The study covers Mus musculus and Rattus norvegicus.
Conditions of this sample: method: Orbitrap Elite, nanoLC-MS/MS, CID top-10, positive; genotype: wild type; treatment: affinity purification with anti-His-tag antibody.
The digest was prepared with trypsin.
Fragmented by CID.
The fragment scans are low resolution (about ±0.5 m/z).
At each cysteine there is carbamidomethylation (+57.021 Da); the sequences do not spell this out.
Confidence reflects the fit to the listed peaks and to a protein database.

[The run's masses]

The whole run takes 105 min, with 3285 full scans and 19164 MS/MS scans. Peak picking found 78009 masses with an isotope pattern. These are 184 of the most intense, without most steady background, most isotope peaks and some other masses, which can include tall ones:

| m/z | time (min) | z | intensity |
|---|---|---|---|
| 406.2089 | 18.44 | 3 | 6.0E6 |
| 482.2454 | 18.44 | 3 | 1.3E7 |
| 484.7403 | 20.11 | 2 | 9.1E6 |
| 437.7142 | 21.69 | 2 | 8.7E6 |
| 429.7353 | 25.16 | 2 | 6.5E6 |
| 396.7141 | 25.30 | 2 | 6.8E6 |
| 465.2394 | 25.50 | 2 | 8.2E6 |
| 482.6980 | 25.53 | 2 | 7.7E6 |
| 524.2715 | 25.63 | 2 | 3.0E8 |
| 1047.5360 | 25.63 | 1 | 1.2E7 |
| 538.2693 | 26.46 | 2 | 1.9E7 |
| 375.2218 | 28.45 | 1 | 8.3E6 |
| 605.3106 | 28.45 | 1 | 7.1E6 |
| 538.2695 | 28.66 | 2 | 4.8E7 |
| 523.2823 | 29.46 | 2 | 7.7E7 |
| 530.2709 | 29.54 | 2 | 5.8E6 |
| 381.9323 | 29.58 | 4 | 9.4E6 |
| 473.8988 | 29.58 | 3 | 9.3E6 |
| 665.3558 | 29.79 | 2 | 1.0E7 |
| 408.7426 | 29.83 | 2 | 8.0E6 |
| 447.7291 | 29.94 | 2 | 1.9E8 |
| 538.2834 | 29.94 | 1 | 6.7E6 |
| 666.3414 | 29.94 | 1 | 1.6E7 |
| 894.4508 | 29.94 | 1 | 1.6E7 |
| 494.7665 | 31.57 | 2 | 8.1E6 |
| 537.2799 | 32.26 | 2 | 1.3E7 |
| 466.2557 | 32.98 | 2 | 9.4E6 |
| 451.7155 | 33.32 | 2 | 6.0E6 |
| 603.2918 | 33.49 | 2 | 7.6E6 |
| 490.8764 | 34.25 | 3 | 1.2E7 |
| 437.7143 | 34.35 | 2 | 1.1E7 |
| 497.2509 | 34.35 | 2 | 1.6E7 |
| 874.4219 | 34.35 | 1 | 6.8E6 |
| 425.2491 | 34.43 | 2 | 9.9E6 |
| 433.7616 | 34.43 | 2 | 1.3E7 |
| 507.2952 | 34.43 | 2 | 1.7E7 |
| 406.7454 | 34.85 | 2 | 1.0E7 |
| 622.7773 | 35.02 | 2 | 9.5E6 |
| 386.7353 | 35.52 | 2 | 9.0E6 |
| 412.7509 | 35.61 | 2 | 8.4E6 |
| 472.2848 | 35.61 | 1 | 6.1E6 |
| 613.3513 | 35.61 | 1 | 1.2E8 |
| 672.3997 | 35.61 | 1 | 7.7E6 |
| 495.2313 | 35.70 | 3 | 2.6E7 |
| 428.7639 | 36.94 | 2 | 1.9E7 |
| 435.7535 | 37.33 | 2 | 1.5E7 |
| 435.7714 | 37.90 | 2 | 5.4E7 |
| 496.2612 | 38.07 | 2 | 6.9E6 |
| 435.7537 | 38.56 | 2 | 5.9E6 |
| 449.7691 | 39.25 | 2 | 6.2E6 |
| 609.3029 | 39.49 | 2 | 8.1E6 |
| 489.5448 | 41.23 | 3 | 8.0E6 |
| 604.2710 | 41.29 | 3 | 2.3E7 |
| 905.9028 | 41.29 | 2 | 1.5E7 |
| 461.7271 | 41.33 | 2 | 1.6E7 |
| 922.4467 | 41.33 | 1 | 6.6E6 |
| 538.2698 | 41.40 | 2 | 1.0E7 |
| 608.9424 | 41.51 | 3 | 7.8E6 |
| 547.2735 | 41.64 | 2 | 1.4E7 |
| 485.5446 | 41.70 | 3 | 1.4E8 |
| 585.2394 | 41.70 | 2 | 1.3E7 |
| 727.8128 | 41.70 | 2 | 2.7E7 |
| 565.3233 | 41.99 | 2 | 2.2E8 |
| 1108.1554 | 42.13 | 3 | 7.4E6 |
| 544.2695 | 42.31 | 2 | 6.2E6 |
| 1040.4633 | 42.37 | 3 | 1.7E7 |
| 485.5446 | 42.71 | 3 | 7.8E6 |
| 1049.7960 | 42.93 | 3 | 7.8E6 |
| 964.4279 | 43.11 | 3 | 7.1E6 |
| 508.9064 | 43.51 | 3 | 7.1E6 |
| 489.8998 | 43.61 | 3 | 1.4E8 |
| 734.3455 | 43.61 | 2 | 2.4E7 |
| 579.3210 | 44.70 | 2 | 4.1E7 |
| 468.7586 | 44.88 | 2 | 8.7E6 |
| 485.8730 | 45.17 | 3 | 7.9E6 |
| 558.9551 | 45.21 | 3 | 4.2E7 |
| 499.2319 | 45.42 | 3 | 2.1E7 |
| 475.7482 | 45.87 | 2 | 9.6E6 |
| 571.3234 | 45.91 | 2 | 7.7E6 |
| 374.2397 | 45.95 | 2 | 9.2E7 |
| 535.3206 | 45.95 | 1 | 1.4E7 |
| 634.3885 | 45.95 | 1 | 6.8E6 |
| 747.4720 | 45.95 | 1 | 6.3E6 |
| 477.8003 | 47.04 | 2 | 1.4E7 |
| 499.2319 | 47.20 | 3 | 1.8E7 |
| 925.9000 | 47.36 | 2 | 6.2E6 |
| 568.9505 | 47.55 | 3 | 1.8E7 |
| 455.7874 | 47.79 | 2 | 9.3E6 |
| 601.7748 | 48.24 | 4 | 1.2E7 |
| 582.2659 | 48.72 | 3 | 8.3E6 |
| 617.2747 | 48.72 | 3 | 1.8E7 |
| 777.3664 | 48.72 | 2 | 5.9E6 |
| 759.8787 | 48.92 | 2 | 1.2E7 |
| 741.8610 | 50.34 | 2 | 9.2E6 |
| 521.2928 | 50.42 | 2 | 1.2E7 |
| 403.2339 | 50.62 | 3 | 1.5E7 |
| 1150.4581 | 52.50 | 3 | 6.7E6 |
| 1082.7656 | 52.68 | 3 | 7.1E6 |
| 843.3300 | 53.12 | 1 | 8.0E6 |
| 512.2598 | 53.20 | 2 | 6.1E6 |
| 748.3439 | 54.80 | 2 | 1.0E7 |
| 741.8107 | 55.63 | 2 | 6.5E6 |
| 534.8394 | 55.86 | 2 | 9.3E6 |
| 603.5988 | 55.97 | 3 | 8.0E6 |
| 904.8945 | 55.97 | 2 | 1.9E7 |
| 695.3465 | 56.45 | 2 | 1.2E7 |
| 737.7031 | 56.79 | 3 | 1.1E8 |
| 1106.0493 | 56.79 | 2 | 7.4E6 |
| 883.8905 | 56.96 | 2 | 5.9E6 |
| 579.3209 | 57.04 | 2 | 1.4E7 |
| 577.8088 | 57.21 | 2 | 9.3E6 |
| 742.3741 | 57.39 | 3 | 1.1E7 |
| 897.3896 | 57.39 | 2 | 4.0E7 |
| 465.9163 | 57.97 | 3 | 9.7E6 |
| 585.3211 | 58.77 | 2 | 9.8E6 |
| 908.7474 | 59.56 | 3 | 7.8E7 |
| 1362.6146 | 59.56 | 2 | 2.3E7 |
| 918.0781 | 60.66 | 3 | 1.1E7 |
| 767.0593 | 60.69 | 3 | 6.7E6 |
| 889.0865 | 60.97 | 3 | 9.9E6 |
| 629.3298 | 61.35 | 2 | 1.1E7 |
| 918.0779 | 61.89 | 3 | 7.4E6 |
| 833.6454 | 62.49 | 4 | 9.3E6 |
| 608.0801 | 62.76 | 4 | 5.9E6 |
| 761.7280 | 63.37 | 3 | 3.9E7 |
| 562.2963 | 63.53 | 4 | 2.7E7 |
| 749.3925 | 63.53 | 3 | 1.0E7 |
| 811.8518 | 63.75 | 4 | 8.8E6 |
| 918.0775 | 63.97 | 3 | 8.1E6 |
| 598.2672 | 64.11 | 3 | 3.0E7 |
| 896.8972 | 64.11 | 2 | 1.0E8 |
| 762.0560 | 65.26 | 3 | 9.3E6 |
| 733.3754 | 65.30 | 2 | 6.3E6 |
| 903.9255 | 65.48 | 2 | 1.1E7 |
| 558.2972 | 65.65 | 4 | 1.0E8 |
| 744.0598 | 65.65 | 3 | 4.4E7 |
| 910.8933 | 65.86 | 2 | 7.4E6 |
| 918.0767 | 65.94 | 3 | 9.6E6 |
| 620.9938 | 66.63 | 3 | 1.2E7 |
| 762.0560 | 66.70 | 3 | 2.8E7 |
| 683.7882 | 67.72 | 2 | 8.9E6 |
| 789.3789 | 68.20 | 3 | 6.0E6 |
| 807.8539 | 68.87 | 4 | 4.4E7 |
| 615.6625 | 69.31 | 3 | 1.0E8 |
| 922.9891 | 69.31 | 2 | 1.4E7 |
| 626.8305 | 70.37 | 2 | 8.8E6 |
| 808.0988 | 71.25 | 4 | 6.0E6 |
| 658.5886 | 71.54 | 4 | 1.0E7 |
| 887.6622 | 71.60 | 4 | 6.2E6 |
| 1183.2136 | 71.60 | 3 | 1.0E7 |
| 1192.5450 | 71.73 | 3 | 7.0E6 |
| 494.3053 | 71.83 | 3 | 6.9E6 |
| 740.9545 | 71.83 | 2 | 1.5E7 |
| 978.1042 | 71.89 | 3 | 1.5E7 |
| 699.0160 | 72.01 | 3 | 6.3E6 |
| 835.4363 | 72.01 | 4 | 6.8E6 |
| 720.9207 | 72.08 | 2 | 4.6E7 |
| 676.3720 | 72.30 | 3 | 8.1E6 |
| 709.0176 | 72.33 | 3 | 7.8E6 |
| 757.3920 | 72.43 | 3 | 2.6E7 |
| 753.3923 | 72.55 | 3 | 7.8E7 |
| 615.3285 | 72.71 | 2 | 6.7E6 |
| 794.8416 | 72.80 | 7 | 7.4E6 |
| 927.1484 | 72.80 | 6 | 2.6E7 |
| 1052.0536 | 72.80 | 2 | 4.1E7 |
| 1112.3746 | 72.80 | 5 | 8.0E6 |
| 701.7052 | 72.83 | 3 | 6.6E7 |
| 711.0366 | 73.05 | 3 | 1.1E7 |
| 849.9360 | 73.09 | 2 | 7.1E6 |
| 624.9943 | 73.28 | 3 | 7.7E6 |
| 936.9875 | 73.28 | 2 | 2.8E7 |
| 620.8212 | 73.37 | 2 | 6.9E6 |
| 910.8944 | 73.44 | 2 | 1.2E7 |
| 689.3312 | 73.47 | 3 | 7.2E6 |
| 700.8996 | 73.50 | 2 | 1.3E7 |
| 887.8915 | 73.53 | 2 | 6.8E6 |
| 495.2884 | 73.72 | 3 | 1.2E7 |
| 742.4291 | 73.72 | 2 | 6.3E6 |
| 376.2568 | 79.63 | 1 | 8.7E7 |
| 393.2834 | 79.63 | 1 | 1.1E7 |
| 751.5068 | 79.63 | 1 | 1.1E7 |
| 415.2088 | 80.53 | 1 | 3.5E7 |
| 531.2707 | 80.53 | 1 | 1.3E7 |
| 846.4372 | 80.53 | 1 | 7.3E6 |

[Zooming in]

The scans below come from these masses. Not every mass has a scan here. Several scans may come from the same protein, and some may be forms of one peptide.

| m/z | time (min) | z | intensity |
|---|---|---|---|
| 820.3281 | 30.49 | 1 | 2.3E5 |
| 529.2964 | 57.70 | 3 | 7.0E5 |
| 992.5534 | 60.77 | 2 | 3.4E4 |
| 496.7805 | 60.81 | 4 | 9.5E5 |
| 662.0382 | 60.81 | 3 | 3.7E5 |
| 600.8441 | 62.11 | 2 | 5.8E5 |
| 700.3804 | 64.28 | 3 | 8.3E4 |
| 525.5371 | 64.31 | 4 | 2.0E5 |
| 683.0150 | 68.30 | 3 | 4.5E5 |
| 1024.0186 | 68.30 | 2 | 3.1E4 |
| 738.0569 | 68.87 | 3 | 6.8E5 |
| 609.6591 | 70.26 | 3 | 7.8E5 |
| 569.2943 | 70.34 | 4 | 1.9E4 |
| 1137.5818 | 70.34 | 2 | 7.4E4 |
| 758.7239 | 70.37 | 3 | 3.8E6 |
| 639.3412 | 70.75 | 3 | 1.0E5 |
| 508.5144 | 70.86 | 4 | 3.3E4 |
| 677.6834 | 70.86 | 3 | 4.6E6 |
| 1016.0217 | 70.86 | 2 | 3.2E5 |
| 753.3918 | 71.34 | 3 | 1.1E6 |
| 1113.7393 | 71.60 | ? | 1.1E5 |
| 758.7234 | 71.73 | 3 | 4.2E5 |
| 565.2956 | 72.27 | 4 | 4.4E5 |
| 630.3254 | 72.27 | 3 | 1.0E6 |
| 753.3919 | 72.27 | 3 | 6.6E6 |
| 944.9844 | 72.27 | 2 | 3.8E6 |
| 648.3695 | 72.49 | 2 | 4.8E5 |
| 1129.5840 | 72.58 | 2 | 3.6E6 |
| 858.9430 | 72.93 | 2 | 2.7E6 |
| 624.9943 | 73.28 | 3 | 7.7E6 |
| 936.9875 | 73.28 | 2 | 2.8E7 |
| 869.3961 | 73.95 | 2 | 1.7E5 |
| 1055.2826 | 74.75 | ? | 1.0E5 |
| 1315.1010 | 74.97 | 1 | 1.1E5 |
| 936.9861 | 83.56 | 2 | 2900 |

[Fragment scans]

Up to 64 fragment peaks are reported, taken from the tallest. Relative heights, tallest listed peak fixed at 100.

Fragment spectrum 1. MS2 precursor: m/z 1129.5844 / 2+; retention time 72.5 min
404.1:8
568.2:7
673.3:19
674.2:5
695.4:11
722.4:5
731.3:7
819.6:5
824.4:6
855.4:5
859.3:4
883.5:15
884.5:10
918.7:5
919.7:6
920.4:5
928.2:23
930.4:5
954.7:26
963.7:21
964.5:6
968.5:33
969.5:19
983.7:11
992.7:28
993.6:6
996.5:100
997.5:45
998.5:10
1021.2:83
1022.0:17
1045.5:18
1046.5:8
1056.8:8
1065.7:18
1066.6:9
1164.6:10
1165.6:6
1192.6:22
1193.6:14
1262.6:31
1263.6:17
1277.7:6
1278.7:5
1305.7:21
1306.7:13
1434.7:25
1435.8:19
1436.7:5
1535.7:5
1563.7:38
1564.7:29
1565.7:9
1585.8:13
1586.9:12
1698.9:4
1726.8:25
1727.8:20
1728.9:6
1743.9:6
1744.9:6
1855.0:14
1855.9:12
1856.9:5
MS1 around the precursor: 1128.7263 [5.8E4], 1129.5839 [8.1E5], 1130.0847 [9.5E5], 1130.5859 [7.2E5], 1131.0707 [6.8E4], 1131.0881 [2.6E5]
Peptide: [+27.9949]-MDELRPLIPVLEEYKADAK
Confidence in the match: strong
Annotation: 695.4 y6 | 824.4 y7 | 1262.6 y11 | 1585.8 y14 | 1855.0 y16 | 992.7 y17^2+ | 673.3 b5 | 883.5 b7 | 996.5 b8 | 1192.6 b10 | 1305.7 b11 | 1434.7 b12 | 1563.7 b13 | 1726.8 b14 | 963.7 b16^2+ | 1021.2 b17^2+ | 983.7 y17-H2O^2+ | 855.4 a7 | 968.5 a8 | 1164.6 a10 | 1277.7 a11 | 1535.7 a13 | 1698.9 a14 | 404.1 b3 or y4 | 928.2 y16^2+ or b15^2+ | 674.2 b5 isotope | 884.5 b7 isotope | 997.5 b8 isotope | 1193.6 b10 isotope | 1263.6 y11 isotope | 1306.7 b11 isotope | 1435.8 b12 isotope | 1564.7 b13 isotope | 1586.9 y14 isotope | 1727.8 b14 isotope | 1855.9 y16 isotope

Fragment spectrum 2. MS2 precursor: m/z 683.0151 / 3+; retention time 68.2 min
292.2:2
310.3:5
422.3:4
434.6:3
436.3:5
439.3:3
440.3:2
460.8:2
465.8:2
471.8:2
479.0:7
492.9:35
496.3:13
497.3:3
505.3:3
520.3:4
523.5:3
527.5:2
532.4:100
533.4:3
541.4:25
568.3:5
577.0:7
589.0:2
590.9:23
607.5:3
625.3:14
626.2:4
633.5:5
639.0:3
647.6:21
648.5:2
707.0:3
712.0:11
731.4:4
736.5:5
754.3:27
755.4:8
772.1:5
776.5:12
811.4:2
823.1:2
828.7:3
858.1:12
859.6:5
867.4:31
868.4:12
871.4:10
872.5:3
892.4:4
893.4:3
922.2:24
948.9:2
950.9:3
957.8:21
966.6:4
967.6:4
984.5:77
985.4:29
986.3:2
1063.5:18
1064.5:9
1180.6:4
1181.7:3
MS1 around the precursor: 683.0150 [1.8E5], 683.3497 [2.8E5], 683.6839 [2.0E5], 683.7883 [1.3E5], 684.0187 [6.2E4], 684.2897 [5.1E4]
Peptide: M[+15.9949]DELRPLIPVLEEYKAD
Confidence in the match: very strong
Annotation: 496.3 y4 | 625.3 y5 | 754.3 y6 | 867.4 y7 | 1063.5 y9 | 532.4 y9^2+ | 772.1 y13^2+ | 828.7 y14^2+ | 505.3 b4 | 871.4 b7 | 984.5 b8 | 492.9 b8^2+ | 541.4 b9^2+ | 1180.6 b10 | 590.9 b10^2+ | 647.6 b11^2+ | 712.0 b12^2+ | 776.5 b13^2+ | 858.1 b14^2+ | 922.2 b15^2+ | 957.8 b16^2+ | 497.3 y4 isotope | 626.2 y5 isotope | 755.4 y6 isotope | 868.4 y7 isotope | 872.5 b7 isotope | 985.4 b8 isotope | 1064.5 y9 isotope | 1181.7 b10 isotope

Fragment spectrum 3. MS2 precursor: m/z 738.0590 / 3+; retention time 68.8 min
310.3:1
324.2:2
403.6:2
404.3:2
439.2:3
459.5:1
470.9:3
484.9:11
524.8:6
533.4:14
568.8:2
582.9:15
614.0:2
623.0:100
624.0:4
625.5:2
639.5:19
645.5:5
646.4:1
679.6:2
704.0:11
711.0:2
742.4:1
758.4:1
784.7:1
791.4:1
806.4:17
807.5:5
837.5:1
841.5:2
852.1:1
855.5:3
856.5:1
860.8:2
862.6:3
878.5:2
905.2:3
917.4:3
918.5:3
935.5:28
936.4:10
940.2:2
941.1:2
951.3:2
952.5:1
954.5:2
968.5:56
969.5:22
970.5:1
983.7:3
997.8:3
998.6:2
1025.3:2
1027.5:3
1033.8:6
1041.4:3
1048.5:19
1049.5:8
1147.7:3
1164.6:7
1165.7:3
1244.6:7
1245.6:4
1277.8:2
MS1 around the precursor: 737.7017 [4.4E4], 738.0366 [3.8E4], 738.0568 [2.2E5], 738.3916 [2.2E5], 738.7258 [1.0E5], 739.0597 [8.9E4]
Peptide: MDELRPLIPVLEE[-18.0106]YKADAK
Confidence in the match: weak
Alternatives: MDELRPLIPVLEEYKAD[-18.0106]AK, very weak
Annotation, assuming the first: 806.4 y7 | 935.5 y8 | 1048.5 y9 | 1147.7 y10 | 1244.6 y11 | 623.0 y11^2+ | 862.6 y15^2+ | 983.7 y17^2+ | 855.5 b7 | 968.5 b8 | 484.9 b8^2+ | 533.4 b9^2+ | 1164.6 b10 | 582.9 b10^2+ | 639.5 b11^2+ | 704.0 b12^2+ | 905.2 b15^2+ | 1033.8 b18^2+ | 917.4 y8-H2O | 807.5 y7 isotope | 856.5 b7 isotope | 936.4 y8 isotope | 969.5 b8 isotope | 1049.5 y9 isotope | 1165.7 b10 isotope | 1245.6 y11 isotope

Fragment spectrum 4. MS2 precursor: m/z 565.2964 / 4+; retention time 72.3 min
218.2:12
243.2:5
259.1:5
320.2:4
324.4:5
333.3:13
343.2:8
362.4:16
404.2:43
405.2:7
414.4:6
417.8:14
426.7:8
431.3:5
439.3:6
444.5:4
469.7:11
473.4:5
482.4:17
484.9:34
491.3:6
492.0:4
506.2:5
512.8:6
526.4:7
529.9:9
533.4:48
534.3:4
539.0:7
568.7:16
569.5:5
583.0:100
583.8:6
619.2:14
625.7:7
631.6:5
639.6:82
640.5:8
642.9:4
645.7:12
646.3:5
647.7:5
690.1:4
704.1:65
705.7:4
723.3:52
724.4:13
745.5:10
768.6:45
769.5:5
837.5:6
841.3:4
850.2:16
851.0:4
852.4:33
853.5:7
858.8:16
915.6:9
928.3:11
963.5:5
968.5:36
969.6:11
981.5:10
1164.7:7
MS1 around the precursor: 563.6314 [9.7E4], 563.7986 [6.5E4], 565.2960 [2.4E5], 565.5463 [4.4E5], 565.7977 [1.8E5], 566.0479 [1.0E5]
Peptide: MDELRPLIPVLEEYK[+27.9949]ADAK
Confidence in the match: strong
Annotation: 218.2 y2 | 333.3 y3 | 404.2 y4 | 723.3 y6 | 362.4 y6^2+ | 852.4 y7 | 981.5 y8 | 491.3 y8^2+ | 645.7 y11^2+ | 968.5 b8 | 484.9 b8^2+ | 533.4 b9^2+ | 1164.7 b10 | 583.0 b10^2+ | 639.6 b11^2+ | 704.1 b12^2+ | 768.6 b13^2+ | 850.2 b14^2+ | 928.3 b15^2+ | 619.2 b15^3+ | 837.5 b7-H2O | 405.2 y4 isotope | 853.5 y7 isotope | 969.6 b8 isotope

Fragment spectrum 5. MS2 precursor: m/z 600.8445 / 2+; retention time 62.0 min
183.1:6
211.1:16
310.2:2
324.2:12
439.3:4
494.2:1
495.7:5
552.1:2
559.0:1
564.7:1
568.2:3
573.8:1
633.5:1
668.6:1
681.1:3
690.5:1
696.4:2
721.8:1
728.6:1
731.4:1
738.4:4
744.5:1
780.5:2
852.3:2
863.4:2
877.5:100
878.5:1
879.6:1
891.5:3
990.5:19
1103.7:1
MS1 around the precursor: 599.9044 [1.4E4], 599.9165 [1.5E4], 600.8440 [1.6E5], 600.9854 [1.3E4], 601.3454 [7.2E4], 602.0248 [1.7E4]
Peptide: PLIPVLEEYK
Confidence in the match: very strong
Annotation: 439.3 y3 | 568.2 y4 | 780.5 y6 | 877.5 y7 | 990.5 y8 | 495.7 y8^2+ | 211.1 b2 | 324.2 b3 | 891.5 b8 | 183.1 a2 | 878.5 y7 isotope

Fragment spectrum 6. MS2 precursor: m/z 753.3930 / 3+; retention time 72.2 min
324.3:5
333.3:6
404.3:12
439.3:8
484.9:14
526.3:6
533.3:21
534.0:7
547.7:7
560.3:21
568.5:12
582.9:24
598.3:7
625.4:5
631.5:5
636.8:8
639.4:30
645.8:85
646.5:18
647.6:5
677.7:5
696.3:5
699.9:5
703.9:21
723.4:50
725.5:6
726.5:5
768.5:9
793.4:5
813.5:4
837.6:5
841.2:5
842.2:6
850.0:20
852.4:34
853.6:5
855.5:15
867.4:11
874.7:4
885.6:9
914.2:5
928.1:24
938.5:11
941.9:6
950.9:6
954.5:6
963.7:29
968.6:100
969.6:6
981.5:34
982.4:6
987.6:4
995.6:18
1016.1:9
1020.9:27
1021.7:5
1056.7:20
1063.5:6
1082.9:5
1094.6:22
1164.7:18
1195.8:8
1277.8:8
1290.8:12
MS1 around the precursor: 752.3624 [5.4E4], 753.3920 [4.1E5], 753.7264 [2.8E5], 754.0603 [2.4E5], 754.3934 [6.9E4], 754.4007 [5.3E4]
The same neutral mass as scan 4, in a different charge state and at about the same time. Shared peaks include scan 4's b14^2+, b15^2+, y3, y4, y6, y7, y8 and y11^2+.
Peptide: MDELRPLIPVLEEYK[+27.9949]ADAK
Confidence in the match: strong
Annotation: 333.3 y3 | 404.3 y4 | 560.3 y5 | 723.4 y6 | 852.4 y7 | 981.5 y8 | 1094.6 y9 | 1290.8 y11 | 645.8 y11^2+ | 885.6 y15^2+ | 855.5 b7 | 968.6 b8 | 484.9 b8^2+ | 533.3 b9^2+ | 1164.7 b10 | 582.9 b10^2+ | 1277.8 b11 | 639.4 b11^2+ | 703.9 b12^2+ | 768.5 b13^2+ | 850.0 b14^2+ | 928.1 b15^2+ | 963.7 b16^2+ | 1020.9 b17^2+ | 1056.7 b18^2+ | 954.5 b16-H2O^2+ | 853.6 y7 isotope | 969.6 b8 isotope | 982.4 y8 isotope

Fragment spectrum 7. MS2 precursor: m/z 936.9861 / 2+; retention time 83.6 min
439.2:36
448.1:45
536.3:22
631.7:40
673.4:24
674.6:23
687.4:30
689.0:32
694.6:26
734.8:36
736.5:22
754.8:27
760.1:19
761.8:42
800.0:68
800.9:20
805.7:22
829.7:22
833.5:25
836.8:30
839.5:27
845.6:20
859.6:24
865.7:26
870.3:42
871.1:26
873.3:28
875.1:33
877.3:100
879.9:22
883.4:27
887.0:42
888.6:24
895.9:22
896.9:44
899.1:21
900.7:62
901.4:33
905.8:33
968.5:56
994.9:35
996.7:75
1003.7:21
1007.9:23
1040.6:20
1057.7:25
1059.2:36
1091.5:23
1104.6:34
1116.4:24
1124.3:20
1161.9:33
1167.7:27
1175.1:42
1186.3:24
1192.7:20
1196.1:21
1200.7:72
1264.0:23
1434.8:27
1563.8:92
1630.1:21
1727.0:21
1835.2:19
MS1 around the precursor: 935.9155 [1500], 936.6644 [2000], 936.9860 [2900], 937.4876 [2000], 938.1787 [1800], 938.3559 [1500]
Peptide: [+27.9949]-MDELRPLIPVLEEYK
Confidence in the match: weak
Annotation: 439.2 y3 | 877.3 y7 | 1200.7 y10 | 800.0 y13^2+ | 673.4 b5 | 883.4 b7 | 1192.7 b10 | 1434.8 b12 | 1563.8 b13 | 1727.0 b14

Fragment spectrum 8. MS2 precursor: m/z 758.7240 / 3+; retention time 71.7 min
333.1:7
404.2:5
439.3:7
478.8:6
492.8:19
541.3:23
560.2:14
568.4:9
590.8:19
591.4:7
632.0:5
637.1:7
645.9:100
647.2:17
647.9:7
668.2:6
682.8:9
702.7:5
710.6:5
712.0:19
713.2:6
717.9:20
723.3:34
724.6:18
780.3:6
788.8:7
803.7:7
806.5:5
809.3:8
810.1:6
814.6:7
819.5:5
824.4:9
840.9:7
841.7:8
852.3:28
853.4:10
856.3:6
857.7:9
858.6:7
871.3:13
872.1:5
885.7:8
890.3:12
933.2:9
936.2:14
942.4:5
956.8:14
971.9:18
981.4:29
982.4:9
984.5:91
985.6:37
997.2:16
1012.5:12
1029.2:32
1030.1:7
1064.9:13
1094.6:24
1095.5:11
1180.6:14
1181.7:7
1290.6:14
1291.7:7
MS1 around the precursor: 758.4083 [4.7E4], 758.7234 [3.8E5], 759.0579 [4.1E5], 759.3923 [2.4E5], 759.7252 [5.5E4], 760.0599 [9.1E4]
Against scan 6, this peptide measures about 15.99 Da heavier. Recurring here: scan 6's y5, y6, y7, y8, y9, y11, y11^2+ and y15^2+. Shifted by that mass, divided by the ion's charge: scan 6's b7 to 871.3, b8 to 984.5, b8^2+ to 492.8, b9^2+ to 541.3, b10 to 1180.6.
Peptide: M[+15.9949]DELRPLIPVLEEYK[+27.9949]ADAK
Confidence in the match: strong
Annotation: 333.1 y3 | 404.2 y4 | 560.2 y5 | 723.3 y6 | 852.3 y7 | 981.4 y8 | 1094.6 y9 | 1290.6 y11 | 645.9 y11^2+ | 885.7 y15^2+ | 871.3 b7 | 984.5 b8 | 492.8 b8^2+ | 541.3 b9^2+ | 1180.6 b10 | 647.2 b11^2+ | 712.0 b12^2+ | 857.7 b14^2+ | 936.2 b15^2+ | 971.9 b16^2+ | 1029.2 b17^2+ | 1064.9 b18^2+ | 933.2 y16-H2O^2+ | 590.8 b10^2+ or y15^3+ | 872.1 b7 isotope | 982.4 y8 isotope | 985.6 b8 isotope | 1095.5 y9 isotope | 1181.7 b10 isotope | 1291.7 y11 isotope

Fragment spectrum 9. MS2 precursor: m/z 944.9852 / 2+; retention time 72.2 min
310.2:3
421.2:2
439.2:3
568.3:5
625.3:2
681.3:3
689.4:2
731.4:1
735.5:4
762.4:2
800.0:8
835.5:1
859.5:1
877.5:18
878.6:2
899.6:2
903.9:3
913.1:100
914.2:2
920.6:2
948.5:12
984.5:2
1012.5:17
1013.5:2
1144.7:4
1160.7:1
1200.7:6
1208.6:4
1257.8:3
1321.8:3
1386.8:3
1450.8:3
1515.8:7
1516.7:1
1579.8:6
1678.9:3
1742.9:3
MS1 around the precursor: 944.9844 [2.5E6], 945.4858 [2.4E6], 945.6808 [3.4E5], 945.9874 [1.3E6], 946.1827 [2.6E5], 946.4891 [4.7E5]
Against scan 5, this peptide measures about 688.28 Da heavier. The peaks in common include scan 5's y3, y4 and y7. Moved by the same mass: scan 5's b3 to 1012.5 (b8 here), b8 to 1579.8 (b13 here).
Peptide: [+27.9949]-M[+15.9949]DELRPLIPVLEEYK
Confidence in the match: strong
Annotation: 310.2 y2 | 439.2 y3 | 568.3 y4 | 681.3 y5 | 877.5 y7 | 1200.7 y10 | 735.5 y12^2+ | 800.0 y13^2+ | 689.4 b5 | 1012.5 b8 | 1208.6 b10 | 1321.8 b11 | 1450.8 b12 | 1579.8 b13 | 1742.9 b14 | 421.2 y3-H2O | 762.4 y6-H2O | 859.5 y7-H2O | 984.5 a8 | 878.6 y7 isotope | 1013.5 b8 isotope

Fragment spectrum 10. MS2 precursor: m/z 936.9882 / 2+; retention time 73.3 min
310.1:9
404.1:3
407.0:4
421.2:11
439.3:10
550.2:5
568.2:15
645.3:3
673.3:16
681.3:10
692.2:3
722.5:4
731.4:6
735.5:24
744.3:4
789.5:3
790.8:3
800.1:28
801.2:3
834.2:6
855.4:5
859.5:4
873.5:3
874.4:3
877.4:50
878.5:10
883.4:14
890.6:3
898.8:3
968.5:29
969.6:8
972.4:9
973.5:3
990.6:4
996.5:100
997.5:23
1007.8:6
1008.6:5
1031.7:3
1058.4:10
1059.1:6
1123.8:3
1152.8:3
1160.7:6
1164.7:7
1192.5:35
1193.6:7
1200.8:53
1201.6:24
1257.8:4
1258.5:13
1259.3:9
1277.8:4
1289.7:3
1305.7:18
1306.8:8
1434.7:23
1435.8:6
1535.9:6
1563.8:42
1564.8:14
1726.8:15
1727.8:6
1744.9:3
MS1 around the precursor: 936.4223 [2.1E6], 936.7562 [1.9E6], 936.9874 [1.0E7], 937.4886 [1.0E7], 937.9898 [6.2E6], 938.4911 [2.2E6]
Relative to scan 9, the neutral mass is about 15.99 Da lighter. Shared peaks include scan 9's y2, y4, y5, y7, y10, y12^2+ and y13^2+. Moved by the same mass: that scan's b5 to 673.3, b8 to 996.5, b10 to 1192.5, b11 to 1305.7, b12 to 1434.7.
Peptide: [+27.9949]-MDELRPLIPVLEEYK
Confidence in the match: strong
Annotation: 310.1 y2 | 568.2 y4 | 681.3 y5 | 877.4 y7 | 990.6 y8 | 1200.8 y10 | 735.5 y12^2+ | 800.1 y13^2+ | 404.1 b3 | 673.3 b5 | 883.4 b7 | 996.5 b8 | 1192.5 b10 | 1305.7 b11 | 1434.7 b12 | 1563.8 b13 | 1726.8 b14 | 421.2 y3-H2O | 550.2 y4-H2O | 859.5 y7-H2O | 972.4 y8-H2O | 645.3 a5 | 855.4 a7 | 968.5 a8 | 1164.7 a10 | 1535.9 a13 | 439.3 y3 or y7^2+ | 878.5 y7 isotope | 997.5 b8 isotope | 1193.6 b10 isotope | 1201.6 y10 isotope | 1306.8 b11 isotope | 1435.8 b12 isotope | 1564.8 b13 isotope | 1727.8 b14 isotope

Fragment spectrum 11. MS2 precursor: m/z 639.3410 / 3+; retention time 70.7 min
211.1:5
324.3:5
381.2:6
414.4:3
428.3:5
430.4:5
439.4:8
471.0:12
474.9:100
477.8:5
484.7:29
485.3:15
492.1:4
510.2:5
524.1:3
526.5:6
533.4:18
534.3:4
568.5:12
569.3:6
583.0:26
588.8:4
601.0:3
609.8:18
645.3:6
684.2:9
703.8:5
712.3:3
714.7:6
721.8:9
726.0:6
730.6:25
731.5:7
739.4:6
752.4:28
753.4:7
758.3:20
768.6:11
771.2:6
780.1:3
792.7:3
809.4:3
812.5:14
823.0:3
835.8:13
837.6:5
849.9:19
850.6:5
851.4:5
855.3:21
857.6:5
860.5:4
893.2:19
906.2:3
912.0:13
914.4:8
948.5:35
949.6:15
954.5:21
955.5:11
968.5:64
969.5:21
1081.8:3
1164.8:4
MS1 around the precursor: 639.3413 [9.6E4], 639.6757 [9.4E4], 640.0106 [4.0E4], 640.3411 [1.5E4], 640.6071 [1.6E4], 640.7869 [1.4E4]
Against scan 4, this peptide measures about 342.16 Da lighter. The peaks in common include that scan's b8, b8^2+, b9^2+, b10, b10^2+, b12^2+, b13^2+ and b14^2+. Shifted by that mass, divided by the ion's charge: scan 4's y6 to 381.2 (y3 here), y7 to 510.2 (y4 here), y11^2+ to 474.9 (y8^2+ here).
Peptide: MDELRPLIPVLEEYKA
Confidence in the match: very strong
Annotation: 381.2 y3 | 510.2 y4 | 752.4 y6 | 948.5 y8 | 474.9 y8^2+ | 714.7 y12^2+ | 771.2 y13^2+ | 835.8 y14^2+ | 893.2 y15^2+ | 645.3 b5 | 855.3 b7 | 428.3 b7^2+ | 968.5 b8 | 484.7 b8^2+ | 533.4 b9^2+ | 1164.8 b10 | 583.0 b10^2+ | 703.8 b12^2+ | 768.6 b13^2+ | 849.9 b14^2+ | 609.8 b15^3+ | 753.4 y6 isotope | 949.6 y8 isotope | 969.5 b8 isotope

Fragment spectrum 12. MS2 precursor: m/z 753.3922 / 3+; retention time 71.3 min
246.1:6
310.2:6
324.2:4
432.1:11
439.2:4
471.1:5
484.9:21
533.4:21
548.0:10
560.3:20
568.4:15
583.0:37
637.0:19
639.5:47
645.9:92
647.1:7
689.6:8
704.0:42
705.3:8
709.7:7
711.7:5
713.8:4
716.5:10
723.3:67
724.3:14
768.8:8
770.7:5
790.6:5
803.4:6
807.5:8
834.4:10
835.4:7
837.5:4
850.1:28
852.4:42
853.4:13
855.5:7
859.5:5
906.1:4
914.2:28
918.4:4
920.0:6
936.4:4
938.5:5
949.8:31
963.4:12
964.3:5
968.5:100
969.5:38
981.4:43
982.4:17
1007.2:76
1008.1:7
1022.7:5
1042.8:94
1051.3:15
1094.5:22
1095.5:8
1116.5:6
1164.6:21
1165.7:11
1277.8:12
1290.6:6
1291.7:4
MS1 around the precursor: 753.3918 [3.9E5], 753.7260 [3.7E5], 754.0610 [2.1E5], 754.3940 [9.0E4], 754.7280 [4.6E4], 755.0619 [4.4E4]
Peptide: no peptide assigned

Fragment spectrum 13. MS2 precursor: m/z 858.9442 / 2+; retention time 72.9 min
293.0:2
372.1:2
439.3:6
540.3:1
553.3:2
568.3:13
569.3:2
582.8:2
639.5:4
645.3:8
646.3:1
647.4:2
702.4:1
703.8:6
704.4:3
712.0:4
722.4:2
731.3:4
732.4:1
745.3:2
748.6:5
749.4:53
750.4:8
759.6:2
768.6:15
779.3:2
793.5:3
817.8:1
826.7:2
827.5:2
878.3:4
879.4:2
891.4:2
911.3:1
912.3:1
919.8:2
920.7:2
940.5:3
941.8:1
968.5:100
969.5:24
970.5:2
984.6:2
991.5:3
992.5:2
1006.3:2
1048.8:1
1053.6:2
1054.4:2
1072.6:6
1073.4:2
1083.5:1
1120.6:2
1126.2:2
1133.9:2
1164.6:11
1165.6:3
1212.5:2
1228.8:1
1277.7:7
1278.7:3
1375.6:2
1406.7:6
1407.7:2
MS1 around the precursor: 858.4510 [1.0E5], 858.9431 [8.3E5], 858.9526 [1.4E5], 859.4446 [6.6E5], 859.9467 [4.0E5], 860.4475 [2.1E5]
Against scan 11, this peptide measures about 199.13 Da lighter. Recurring here: that scan's b5, b8, b10 and b13^2+. Moved by the same mass, divided by the ion's charge: scan 11's y6 to 553.3 (y4 here), y8 to 749.4 (y6 here), y15^2+ to 793.5 (y13^2+ here).
Peptide: MDELRPLIPVLEEY
Confidence in the match: very strong
Annotation: 553.3 y4 | 749.4 y6 | 1072.6 y9 | 793.5 y13^2+ | 645.3 b5 | 968.5 b8 | 1164.6 b10 | 1277.7 b11 | 639.5 b11^2+ | 1406.7 b12 | 768.6 b13^2+ | 731.3 y6-H2O | 940.5 a8 | 646.3 b5 isotope | 732.4 y6-H2O isotope | 750.4 y6 isotope | 969.5 b8 isotope | 1165.6 b10 isotope | 1278.7 b11 isotope | 1407.7 b12 isotope

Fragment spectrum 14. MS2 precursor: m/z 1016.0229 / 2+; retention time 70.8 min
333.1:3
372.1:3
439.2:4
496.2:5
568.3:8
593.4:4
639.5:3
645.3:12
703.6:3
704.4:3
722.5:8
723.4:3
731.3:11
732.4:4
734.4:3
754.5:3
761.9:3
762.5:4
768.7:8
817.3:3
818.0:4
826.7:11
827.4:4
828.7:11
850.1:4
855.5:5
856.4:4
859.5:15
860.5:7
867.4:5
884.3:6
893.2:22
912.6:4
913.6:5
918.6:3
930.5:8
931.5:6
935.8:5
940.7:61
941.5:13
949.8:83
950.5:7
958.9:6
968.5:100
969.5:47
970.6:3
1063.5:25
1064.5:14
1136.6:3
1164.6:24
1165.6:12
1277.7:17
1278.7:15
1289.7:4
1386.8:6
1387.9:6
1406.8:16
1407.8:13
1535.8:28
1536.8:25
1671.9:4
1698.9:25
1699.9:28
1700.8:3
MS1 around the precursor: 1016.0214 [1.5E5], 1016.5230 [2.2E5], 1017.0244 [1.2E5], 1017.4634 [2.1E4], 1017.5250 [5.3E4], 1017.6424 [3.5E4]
Against scan 2, this peptide measures about 15.99 Da lighter. Recurring here: scan 2's y4, y6, y7, y9 and y14^2+. Moved by the same mass, divided by the ion's charge: that scan's b7 to 855.5, b8 to 968.5, b10 to 1164.6, b16^2+ to 949.8.
Peptide: MDELRPLIPVLEEYKAD
Confidence in the match: very strong
Annotation: 333.1 y3 | 496.2 y4 | 754.5 y6 | 867.4 y7 | 1063.5 y9 | 1289.7 y11 | 1386.8 y12 | 828.7 y14^2+ | 893.2 y15^2+ | 645.3 b5 | 855.5 b7 | 968.5 b8 | 1164.6 b10 | 1277.7 b11 | 1406.8 b12 | 1535.8 b13 | 1698.9 b14 | 949.8 b16^2+ | 940.7 b16-H2O^2+ | 827.4 a7 | 1136.6 a10 | 856.4 b7 isotope | 969.5 b8 isotope | 1064.5 y9 isotope | 1165.6 b10 isotope | 1278.7 b11 isotope | 1387.9 y12 isotope | 1407.8 b12 isotope | 1536.8 b13 isotope | 1699.9 b14 isotope

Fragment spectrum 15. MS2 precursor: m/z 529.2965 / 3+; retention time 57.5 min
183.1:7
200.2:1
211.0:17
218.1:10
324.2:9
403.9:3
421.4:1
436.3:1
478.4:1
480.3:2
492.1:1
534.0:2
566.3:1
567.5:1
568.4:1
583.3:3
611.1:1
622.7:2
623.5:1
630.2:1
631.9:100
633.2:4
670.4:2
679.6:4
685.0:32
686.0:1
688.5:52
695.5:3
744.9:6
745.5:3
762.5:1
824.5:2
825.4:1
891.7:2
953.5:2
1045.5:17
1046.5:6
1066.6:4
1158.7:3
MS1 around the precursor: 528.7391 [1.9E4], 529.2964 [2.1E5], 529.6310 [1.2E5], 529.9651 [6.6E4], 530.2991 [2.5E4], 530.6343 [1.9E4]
Against scan 5, this peptide measures about 385.19 Da heavier. Recurring here: that scan's b2 and b3. Shifted by that mass, divided by the ion's charge: that scan's y3 to 824.5 (y7 here), y4 to 953.5 (y8 here), y8^2+ to 688.5 (y12^2+ here).
Peptide: PLIPVLEEYKADAK
Confidence in the match: very strong
Annotation: 218.1 y2 | 695.5 y6 | 824.5 y7 | 953.5 y8 | 1066.6 y9 | 631.9 y11^2+ | 688.5 y12^2+ | 744.9 y13^2+ | 211.0 b2 | 324.2 b3 | 762.5 b7 | 685.0 b12^2+ | 622.7 y11-H2O^2+ | 679.6 y12-H2O^2+ | 183.1 a2 | 825.4 y7 isotope

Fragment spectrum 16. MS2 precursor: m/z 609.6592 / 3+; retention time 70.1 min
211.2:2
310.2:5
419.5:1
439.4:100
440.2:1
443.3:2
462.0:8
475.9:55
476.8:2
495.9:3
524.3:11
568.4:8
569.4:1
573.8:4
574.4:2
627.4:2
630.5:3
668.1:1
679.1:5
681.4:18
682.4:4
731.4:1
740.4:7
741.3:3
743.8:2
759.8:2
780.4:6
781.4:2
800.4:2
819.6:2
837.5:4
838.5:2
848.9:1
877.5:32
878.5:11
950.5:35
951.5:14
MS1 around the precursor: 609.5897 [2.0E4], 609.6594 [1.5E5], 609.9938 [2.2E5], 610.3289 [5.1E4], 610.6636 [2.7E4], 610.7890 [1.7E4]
Compared with scan 10, the neutral mass is about 46.01 Da lighter. Shared peaks include that scan's y2, y4, y5 and y7. Shifted by that mass: that scan's b7 to 837.5, b8 to 950.5.
Peptide: MD[-18.0106]ELRPLIPVLEEYK
Confidence in the match: moderate
Alternatives: MDE[-18.0106]LRPLIPVLEEYK, very weak
Annotation, assuming the first: 310.2 y2 | 568.4 y4 | 681.4 y5 | 780.4 y6 | 877.5 y7 | 495.9 y8^2+ | 679.1 y11^2+ | 837.5 b7 | 950.5 b8 | 475.9 b8^2+ | 524.3 b9^2+ | 573.8 b10^2+ | 630.5 b11^2+ | 439.4 y7^2+ or y3 | 569.4 y4 isotope | 682.4 y5 isotope | 781.4 y6 isotope | 838.5 b7 isotope | 878.5 y7 isotope | 951.5 b8 isotope

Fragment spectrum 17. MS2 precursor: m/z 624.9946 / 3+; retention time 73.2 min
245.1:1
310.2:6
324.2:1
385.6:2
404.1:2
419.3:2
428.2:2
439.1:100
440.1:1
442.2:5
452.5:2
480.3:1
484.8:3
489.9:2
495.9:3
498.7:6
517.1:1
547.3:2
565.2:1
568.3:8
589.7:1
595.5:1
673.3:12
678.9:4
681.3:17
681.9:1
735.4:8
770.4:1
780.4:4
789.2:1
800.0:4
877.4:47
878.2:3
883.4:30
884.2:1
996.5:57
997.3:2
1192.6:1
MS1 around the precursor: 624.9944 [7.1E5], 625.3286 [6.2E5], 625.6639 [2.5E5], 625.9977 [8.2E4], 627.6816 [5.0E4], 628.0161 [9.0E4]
Same neutral mass as scan 10, at another charge and at about the same time. Recurring here: that scan's b8, b10, y2, y4, y5, y7, y12^2+ and y13^2+.
Peptide: [+27.9949]-MDELRPLIPVLEEYK
Confidence in the match: strong
Annotation: 310.2 y2 | 439.1 y3 | 568.3 y4 | 681.3 y5 | 780.4 y6 | 877.4 y7 | 495.9 y8^2+ | 678.9 y11^2+ | 735.4 y12^2+ | 800.0 y13^2+ | 517.1 b4 | 673.3 b5 | 385.6 b6^2+ | 883.4 b7 | 442.2 b7^2+ | 996.5 b8 | 498.7 b8^2+ | 547.3 b9^2+ | 1192.6 b10 | 440.1 y3 isotope | 878.2 y7 isotope | 884.2 b7 isotope | 997.3 b8 isotope

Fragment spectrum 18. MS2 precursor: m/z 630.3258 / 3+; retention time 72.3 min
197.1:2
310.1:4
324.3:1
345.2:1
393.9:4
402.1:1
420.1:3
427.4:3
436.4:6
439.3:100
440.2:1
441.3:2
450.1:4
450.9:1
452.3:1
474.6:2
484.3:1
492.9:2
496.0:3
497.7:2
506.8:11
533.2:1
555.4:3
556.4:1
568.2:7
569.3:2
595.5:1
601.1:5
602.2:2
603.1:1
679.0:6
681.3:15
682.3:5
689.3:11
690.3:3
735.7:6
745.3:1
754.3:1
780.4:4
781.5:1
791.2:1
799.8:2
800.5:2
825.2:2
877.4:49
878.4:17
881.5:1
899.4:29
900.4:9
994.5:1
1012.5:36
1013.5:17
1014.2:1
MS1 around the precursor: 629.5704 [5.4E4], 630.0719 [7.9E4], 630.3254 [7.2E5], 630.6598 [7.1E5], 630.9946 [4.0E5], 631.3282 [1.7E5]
Same neutral mass as scan 9, at another charge and at about the same time. Shared peaks include scan 9's b5, b8, y2, y4, y5, y7 and y12^2+.
Peptide: [+27.9949]-M[+15.9949]DELRPLIPVLEEYK
Confidence in the match: strong
Annotation: 310.1 y2 | 568.2 y4 | 681.3 y5 | 780.4 y6 | 877.4 y7 | 439.3 y7^2+ | 496.0 y8^2+ | 601.1 y10^2+ | 679.0 y11^2+ | 735.7 y12^2+ | 420.1 b3 | 689.3 b5 | 393.9 b6^2+ | 899.4 b7 | 450.1 b7^2+ | 1012.5 b8 | 506.8 b8^2+ | 555.4 b9^2+ | 569.3 y4 isotope | 682.3 y5 isotope | 690.3 b5 isotope | 781.5 y6 isotope | 878.4 y7 isotope | 900.4 b7 isotope | 1013.5 b8 isotope

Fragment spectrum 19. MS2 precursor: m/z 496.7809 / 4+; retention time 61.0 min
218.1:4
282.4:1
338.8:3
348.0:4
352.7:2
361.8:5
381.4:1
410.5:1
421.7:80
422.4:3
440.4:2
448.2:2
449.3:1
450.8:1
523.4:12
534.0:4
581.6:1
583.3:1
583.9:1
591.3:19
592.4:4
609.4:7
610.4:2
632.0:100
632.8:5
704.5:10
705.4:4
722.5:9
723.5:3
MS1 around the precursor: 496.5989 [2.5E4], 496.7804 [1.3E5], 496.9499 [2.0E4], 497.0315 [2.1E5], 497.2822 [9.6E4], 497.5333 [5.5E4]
Relative to scan 15, this peptide measures about 398.23 Da heavier. The peaks in common include that scan's y2 and y11^2+. Shifted by that mass: that scan's b2 to 609.4 (b5 here), b3 to 722.5 (b6 here).
Peptide: ELRPLIPVLEEYKADAK
Confidence in the match: strong
Annotation: 218.1 y2 | 534.0 y9^2+ | 632.0 y11^2+ | 421.7 y11^3+ | 609.4 b5 | 722.5 b6 | 361.8 b6^2+ | 523.4 y14-H2O^3+ | 591.3 b5-H2O | 704.5 b6-H2O | 592.4 b5-H2O isotope | 610.4 b5 isotope | 723.5 b6 isotope

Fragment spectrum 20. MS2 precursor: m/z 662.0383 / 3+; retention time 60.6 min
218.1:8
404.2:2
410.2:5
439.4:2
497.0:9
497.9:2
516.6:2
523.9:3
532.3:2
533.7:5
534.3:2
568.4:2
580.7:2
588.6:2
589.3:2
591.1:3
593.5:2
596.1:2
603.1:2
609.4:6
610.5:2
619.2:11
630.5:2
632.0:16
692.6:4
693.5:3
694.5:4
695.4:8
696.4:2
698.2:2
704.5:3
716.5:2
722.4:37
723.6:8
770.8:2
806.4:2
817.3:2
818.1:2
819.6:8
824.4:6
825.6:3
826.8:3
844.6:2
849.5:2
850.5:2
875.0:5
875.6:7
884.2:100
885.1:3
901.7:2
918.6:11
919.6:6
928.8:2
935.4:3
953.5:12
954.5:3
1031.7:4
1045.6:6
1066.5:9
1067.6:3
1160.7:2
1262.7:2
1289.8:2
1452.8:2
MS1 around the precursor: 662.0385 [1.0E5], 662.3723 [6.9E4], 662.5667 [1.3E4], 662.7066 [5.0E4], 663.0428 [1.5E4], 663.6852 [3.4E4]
Same neutral mass as scan 19, at another charge and at about the same time. The peaks in common include that scan's b5, b6, y2 and y11^2+.
Peptide: ELRPLIPVLEEYKADAK
Confidence in the match: very strong
Annotation: 218.1 y2 | 404.2 y4 | 532.3 y5 | 695.4 y6 | 824.4 y7 | 953.5 y8 | 1066.5 y9 | 1262.7 y11 | 632.0 y11^2+ | 497.0 y13^3+ | 619.2 y16^3+ | 609.4 b5 | 722.4 b6 | 819.6 b7 | 410.2 b7^2+ | 918.6 b8 | 1031.7 b9 | 516.6 b9^2+ | 1160.7 b10 | 1289.8 b11 | 1452.8 b12 | 826.8 b14^2+ | 884.2 b15^2+ | 806.4 y7-H2O | 704.5 b6-H2O | 875.0 b15-H2O^2+ | 694.5 a6 | 610.5 b5 isotope | 696.4 y6 isotope | 723.6 b6 isotope | 825.6 y7 isotope | 954.5 y8 isotope | 1067.6 y9 isotope

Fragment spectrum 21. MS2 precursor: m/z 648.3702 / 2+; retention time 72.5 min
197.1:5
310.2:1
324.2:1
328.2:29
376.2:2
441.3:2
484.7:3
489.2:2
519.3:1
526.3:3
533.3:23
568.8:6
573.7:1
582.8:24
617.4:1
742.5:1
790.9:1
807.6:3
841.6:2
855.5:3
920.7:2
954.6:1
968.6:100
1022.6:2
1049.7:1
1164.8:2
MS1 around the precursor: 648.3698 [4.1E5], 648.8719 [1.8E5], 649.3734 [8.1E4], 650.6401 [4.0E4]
Relative to scan 11, this peptide measures about 620.28 Da lighter. Recurring here: scan 11's b7, b8, b8^2+ and b9^2+. Shifted by that mass: that scan's y8 to 328.2 (y3 here).
Peptide: MDELRPLIPVL
Confidence in the match: very strong
Annotation: 328.2 y3 | 441.3 y4 | 807.6 y7 | 376.2 b3 | 742.5 b6 | 855.5 b7 | 968.6 b8 | 484.7 b8^2+ | 533.3 b9^2+ | 582.8 y10^2+ or b10^2+

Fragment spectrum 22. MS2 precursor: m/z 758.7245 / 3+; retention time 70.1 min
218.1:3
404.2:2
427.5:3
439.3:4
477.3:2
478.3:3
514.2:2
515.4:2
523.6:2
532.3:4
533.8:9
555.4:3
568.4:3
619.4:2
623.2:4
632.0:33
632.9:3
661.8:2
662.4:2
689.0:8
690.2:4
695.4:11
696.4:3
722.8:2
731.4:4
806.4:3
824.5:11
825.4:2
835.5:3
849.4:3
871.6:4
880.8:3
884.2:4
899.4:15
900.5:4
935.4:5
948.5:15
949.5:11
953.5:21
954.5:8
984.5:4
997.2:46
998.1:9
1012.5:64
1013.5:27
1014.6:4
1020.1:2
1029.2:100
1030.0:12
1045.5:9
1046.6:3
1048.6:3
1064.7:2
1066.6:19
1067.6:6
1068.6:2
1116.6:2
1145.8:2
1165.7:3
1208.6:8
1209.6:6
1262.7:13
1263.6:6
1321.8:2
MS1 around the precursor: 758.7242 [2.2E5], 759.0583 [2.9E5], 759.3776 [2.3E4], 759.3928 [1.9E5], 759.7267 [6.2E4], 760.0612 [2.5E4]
Compared with scan 1, this peptide measures about 16.00 Da heavier. Recurring here: scan 1's y6, y7 and y11. Shifted by that mass, divided by the ion's charge: that scan's b7 to 899.4, b8 to 1012.5, b10 to 1208.6, b11 to 1321.8, b17^2+ to 1029.2.
Peptide: [+27.9949]-M[+15.9949]DELRPLIPVLEEYKADAK
Confidence in the match: strong
Annotation: 218.1 y2 | 404.2 y4 | 532.3 y5 | 695.4 y6 | 824.5 y7 | 953.5 y8 | 477.3 y8^2+ | 1066.6 y9 | 533.8 y9^2+ | 1165.7 y10 | 1262.7 y11 | 632.0 y11^2+ | 871.6 y15^2+ | 899.4 b7 | 1012.5 b8 | 555.4 b9^2+ | 1208.6 b10 | 1321.8 b11 | 1029.2 b17^2+ | 806.4 y7-H2O | 935.4 y8-H2O | 1048.6 y9-H2O | 1020.1 b17-H2O^2+ | 696.4 y6 isotope | 825.4 y7 isotope | 900.5 b7 isotope | 954.5 y8 isotope | 1013.5 b8 isotope | 1067.6 y9 isotope | 1209.6 b10 isotope | 1263.6 y11 isotope

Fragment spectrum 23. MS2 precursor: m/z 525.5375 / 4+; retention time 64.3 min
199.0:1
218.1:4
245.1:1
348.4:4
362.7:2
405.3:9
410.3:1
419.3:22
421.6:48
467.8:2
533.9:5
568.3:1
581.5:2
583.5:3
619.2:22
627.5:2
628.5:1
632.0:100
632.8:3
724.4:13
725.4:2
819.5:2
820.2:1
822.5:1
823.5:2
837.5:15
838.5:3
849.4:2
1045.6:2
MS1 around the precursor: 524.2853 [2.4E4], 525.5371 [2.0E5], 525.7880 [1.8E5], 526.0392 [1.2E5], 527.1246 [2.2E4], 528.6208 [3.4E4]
Relative to scan 19, the neutral mass is about 115.03 Da heavier. Recurring here: that scan's y2, y9^2+, y11^2+ and y11^3+. Shifted by that mass, divided by the ion's charge: that scan's b5 to 724.4 (b6 here), b6 to 837.5 (b7 here), b6^2+ to 419.3 (b7^2+ here).
Peptide: DELRPLIPVLEEYKADAK
Confidence in the match: strong
Annotation: 218.1 y2 | 348.4 y6^2+ | 533.9 y9^2+ | 583.5 y10^2+ | 632.0 y11^2+ | 421.6 y11^3+ | 619.2 y16^3+ | 245.1 b2 | 724.4 b6 | 837.5 b7 | 419.3 b7^2+ | 819.5 b7-H2O | 725.4 b6 isotope | 838.5 b7 isotope

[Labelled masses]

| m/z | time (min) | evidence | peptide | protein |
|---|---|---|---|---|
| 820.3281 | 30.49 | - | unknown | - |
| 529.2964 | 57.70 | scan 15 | PLIPVLEEYKADAK | Olfm1 |
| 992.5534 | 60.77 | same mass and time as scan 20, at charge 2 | ELRPLIPVLEEYKADAK | Olfm1 |
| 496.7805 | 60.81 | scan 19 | ELRPLIPVLEEYKADAK | Olfm1 |
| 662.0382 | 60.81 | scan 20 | ELRPLIPVLEEYKADAK | Olfm1 |
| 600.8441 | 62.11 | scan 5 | PLIPVLEEYK | Olfm1 |
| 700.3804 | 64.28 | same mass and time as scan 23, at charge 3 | DELRPLIPVLEEYKADAK | Olfm1 |
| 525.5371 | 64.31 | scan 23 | DELRPLIPVLEEYKADAK | Olfm1 |
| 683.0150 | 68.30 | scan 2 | M[+15.9949]DELRPLIPVLEEYKAD | Olfm1 |
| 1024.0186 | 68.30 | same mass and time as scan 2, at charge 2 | M[+15.9949]DELRPLIPVLEEYKAD | Olfm1 |
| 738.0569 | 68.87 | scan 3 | MDELRPLIPVLEE[-18.0106]YKADAK (uncertain) | Olfm1, if the peptide is right |
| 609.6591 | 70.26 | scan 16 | MD[-18.0106]ELRPLIPVLEEYK (site uncertain) | Olfm1 |
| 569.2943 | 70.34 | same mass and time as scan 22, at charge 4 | [+27.9949]-M[+15.9949]DELRPLIPVLEEYKADAK | Olfm1 |
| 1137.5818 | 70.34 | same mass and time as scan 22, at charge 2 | [+27.9949]-M[+15.9949]DELRPLIPVLEEYKADAK | Olfm1 |
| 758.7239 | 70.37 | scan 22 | [+27.9949]-M[+15.9949]DELRPLIPVLEEYKADAK | Olfm1 |
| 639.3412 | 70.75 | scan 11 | MDELRPLIPVLEEYKA | Olfm1 |
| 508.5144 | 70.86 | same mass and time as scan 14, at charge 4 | MDELRPLIPVLEEYKAD | Olfm1 |
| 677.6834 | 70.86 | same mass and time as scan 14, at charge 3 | MDELRPLIPVLEEYKAD | Olfm1 |
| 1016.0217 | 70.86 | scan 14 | MDELRPLIPVLEEYKAD | Olfm1 |
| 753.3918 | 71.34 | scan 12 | unknown | - |
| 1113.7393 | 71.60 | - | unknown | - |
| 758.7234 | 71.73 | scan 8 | M[+15.9949]DELRPLIPVLEEYK[+27.9949]ADAK | Olfm1 |
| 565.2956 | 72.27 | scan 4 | MDELRPLIPVLEEYK[+27.9949]ADAK | Olfm1 |
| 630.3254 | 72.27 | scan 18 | [+27.9949]-M[+15.9949]DELRPLIPVLEEYK | Olfm1 |
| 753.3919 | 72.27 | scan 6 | MDELRPLIPVLEEYK[+27.9949]ADAK | Olfm1 |
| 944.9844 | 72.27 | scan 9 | [+27.9949]-M[+15.9949]DELRPLIPVLEEYK | Olfm1 |
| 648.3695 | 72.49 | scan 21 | MDELRPLIPVL | Olfm1 |
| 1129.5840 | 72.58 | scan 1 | [+27.9949]-MDELRPLIPVLEEYKADAK | Olfm1 |
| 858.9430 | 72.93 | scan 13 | MDELRPLIPVLEEY | Olfm1 |
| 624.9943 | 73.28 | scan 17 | [+27.9949]-MDELRPLIPVLEEYK | Olfm1 |
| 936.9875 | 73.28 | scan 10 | [+27.9949]-MDELRPLIPVLEEYK | Olfm1 |
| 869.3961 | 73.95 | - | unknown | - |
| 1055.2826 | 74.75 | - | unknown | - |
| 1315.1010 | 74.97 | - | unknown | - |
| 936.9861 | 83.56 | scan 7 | [+27.9949]-MDELRPLIPVLEEYK (only a guess) | Olfm1, if the peptide is right |

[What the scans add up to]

- Scans 1, 2, 4, 5, 6, 8, 9, 10, 11, 13, 14, 15, 16, 17, 18, 19, 20, 21, 22 and 23: 10 peptides of Noelin (Olfm1, O88998). These scans cover residues 158-176 of its 485 residues. Scans 3 and 7 may belong here too.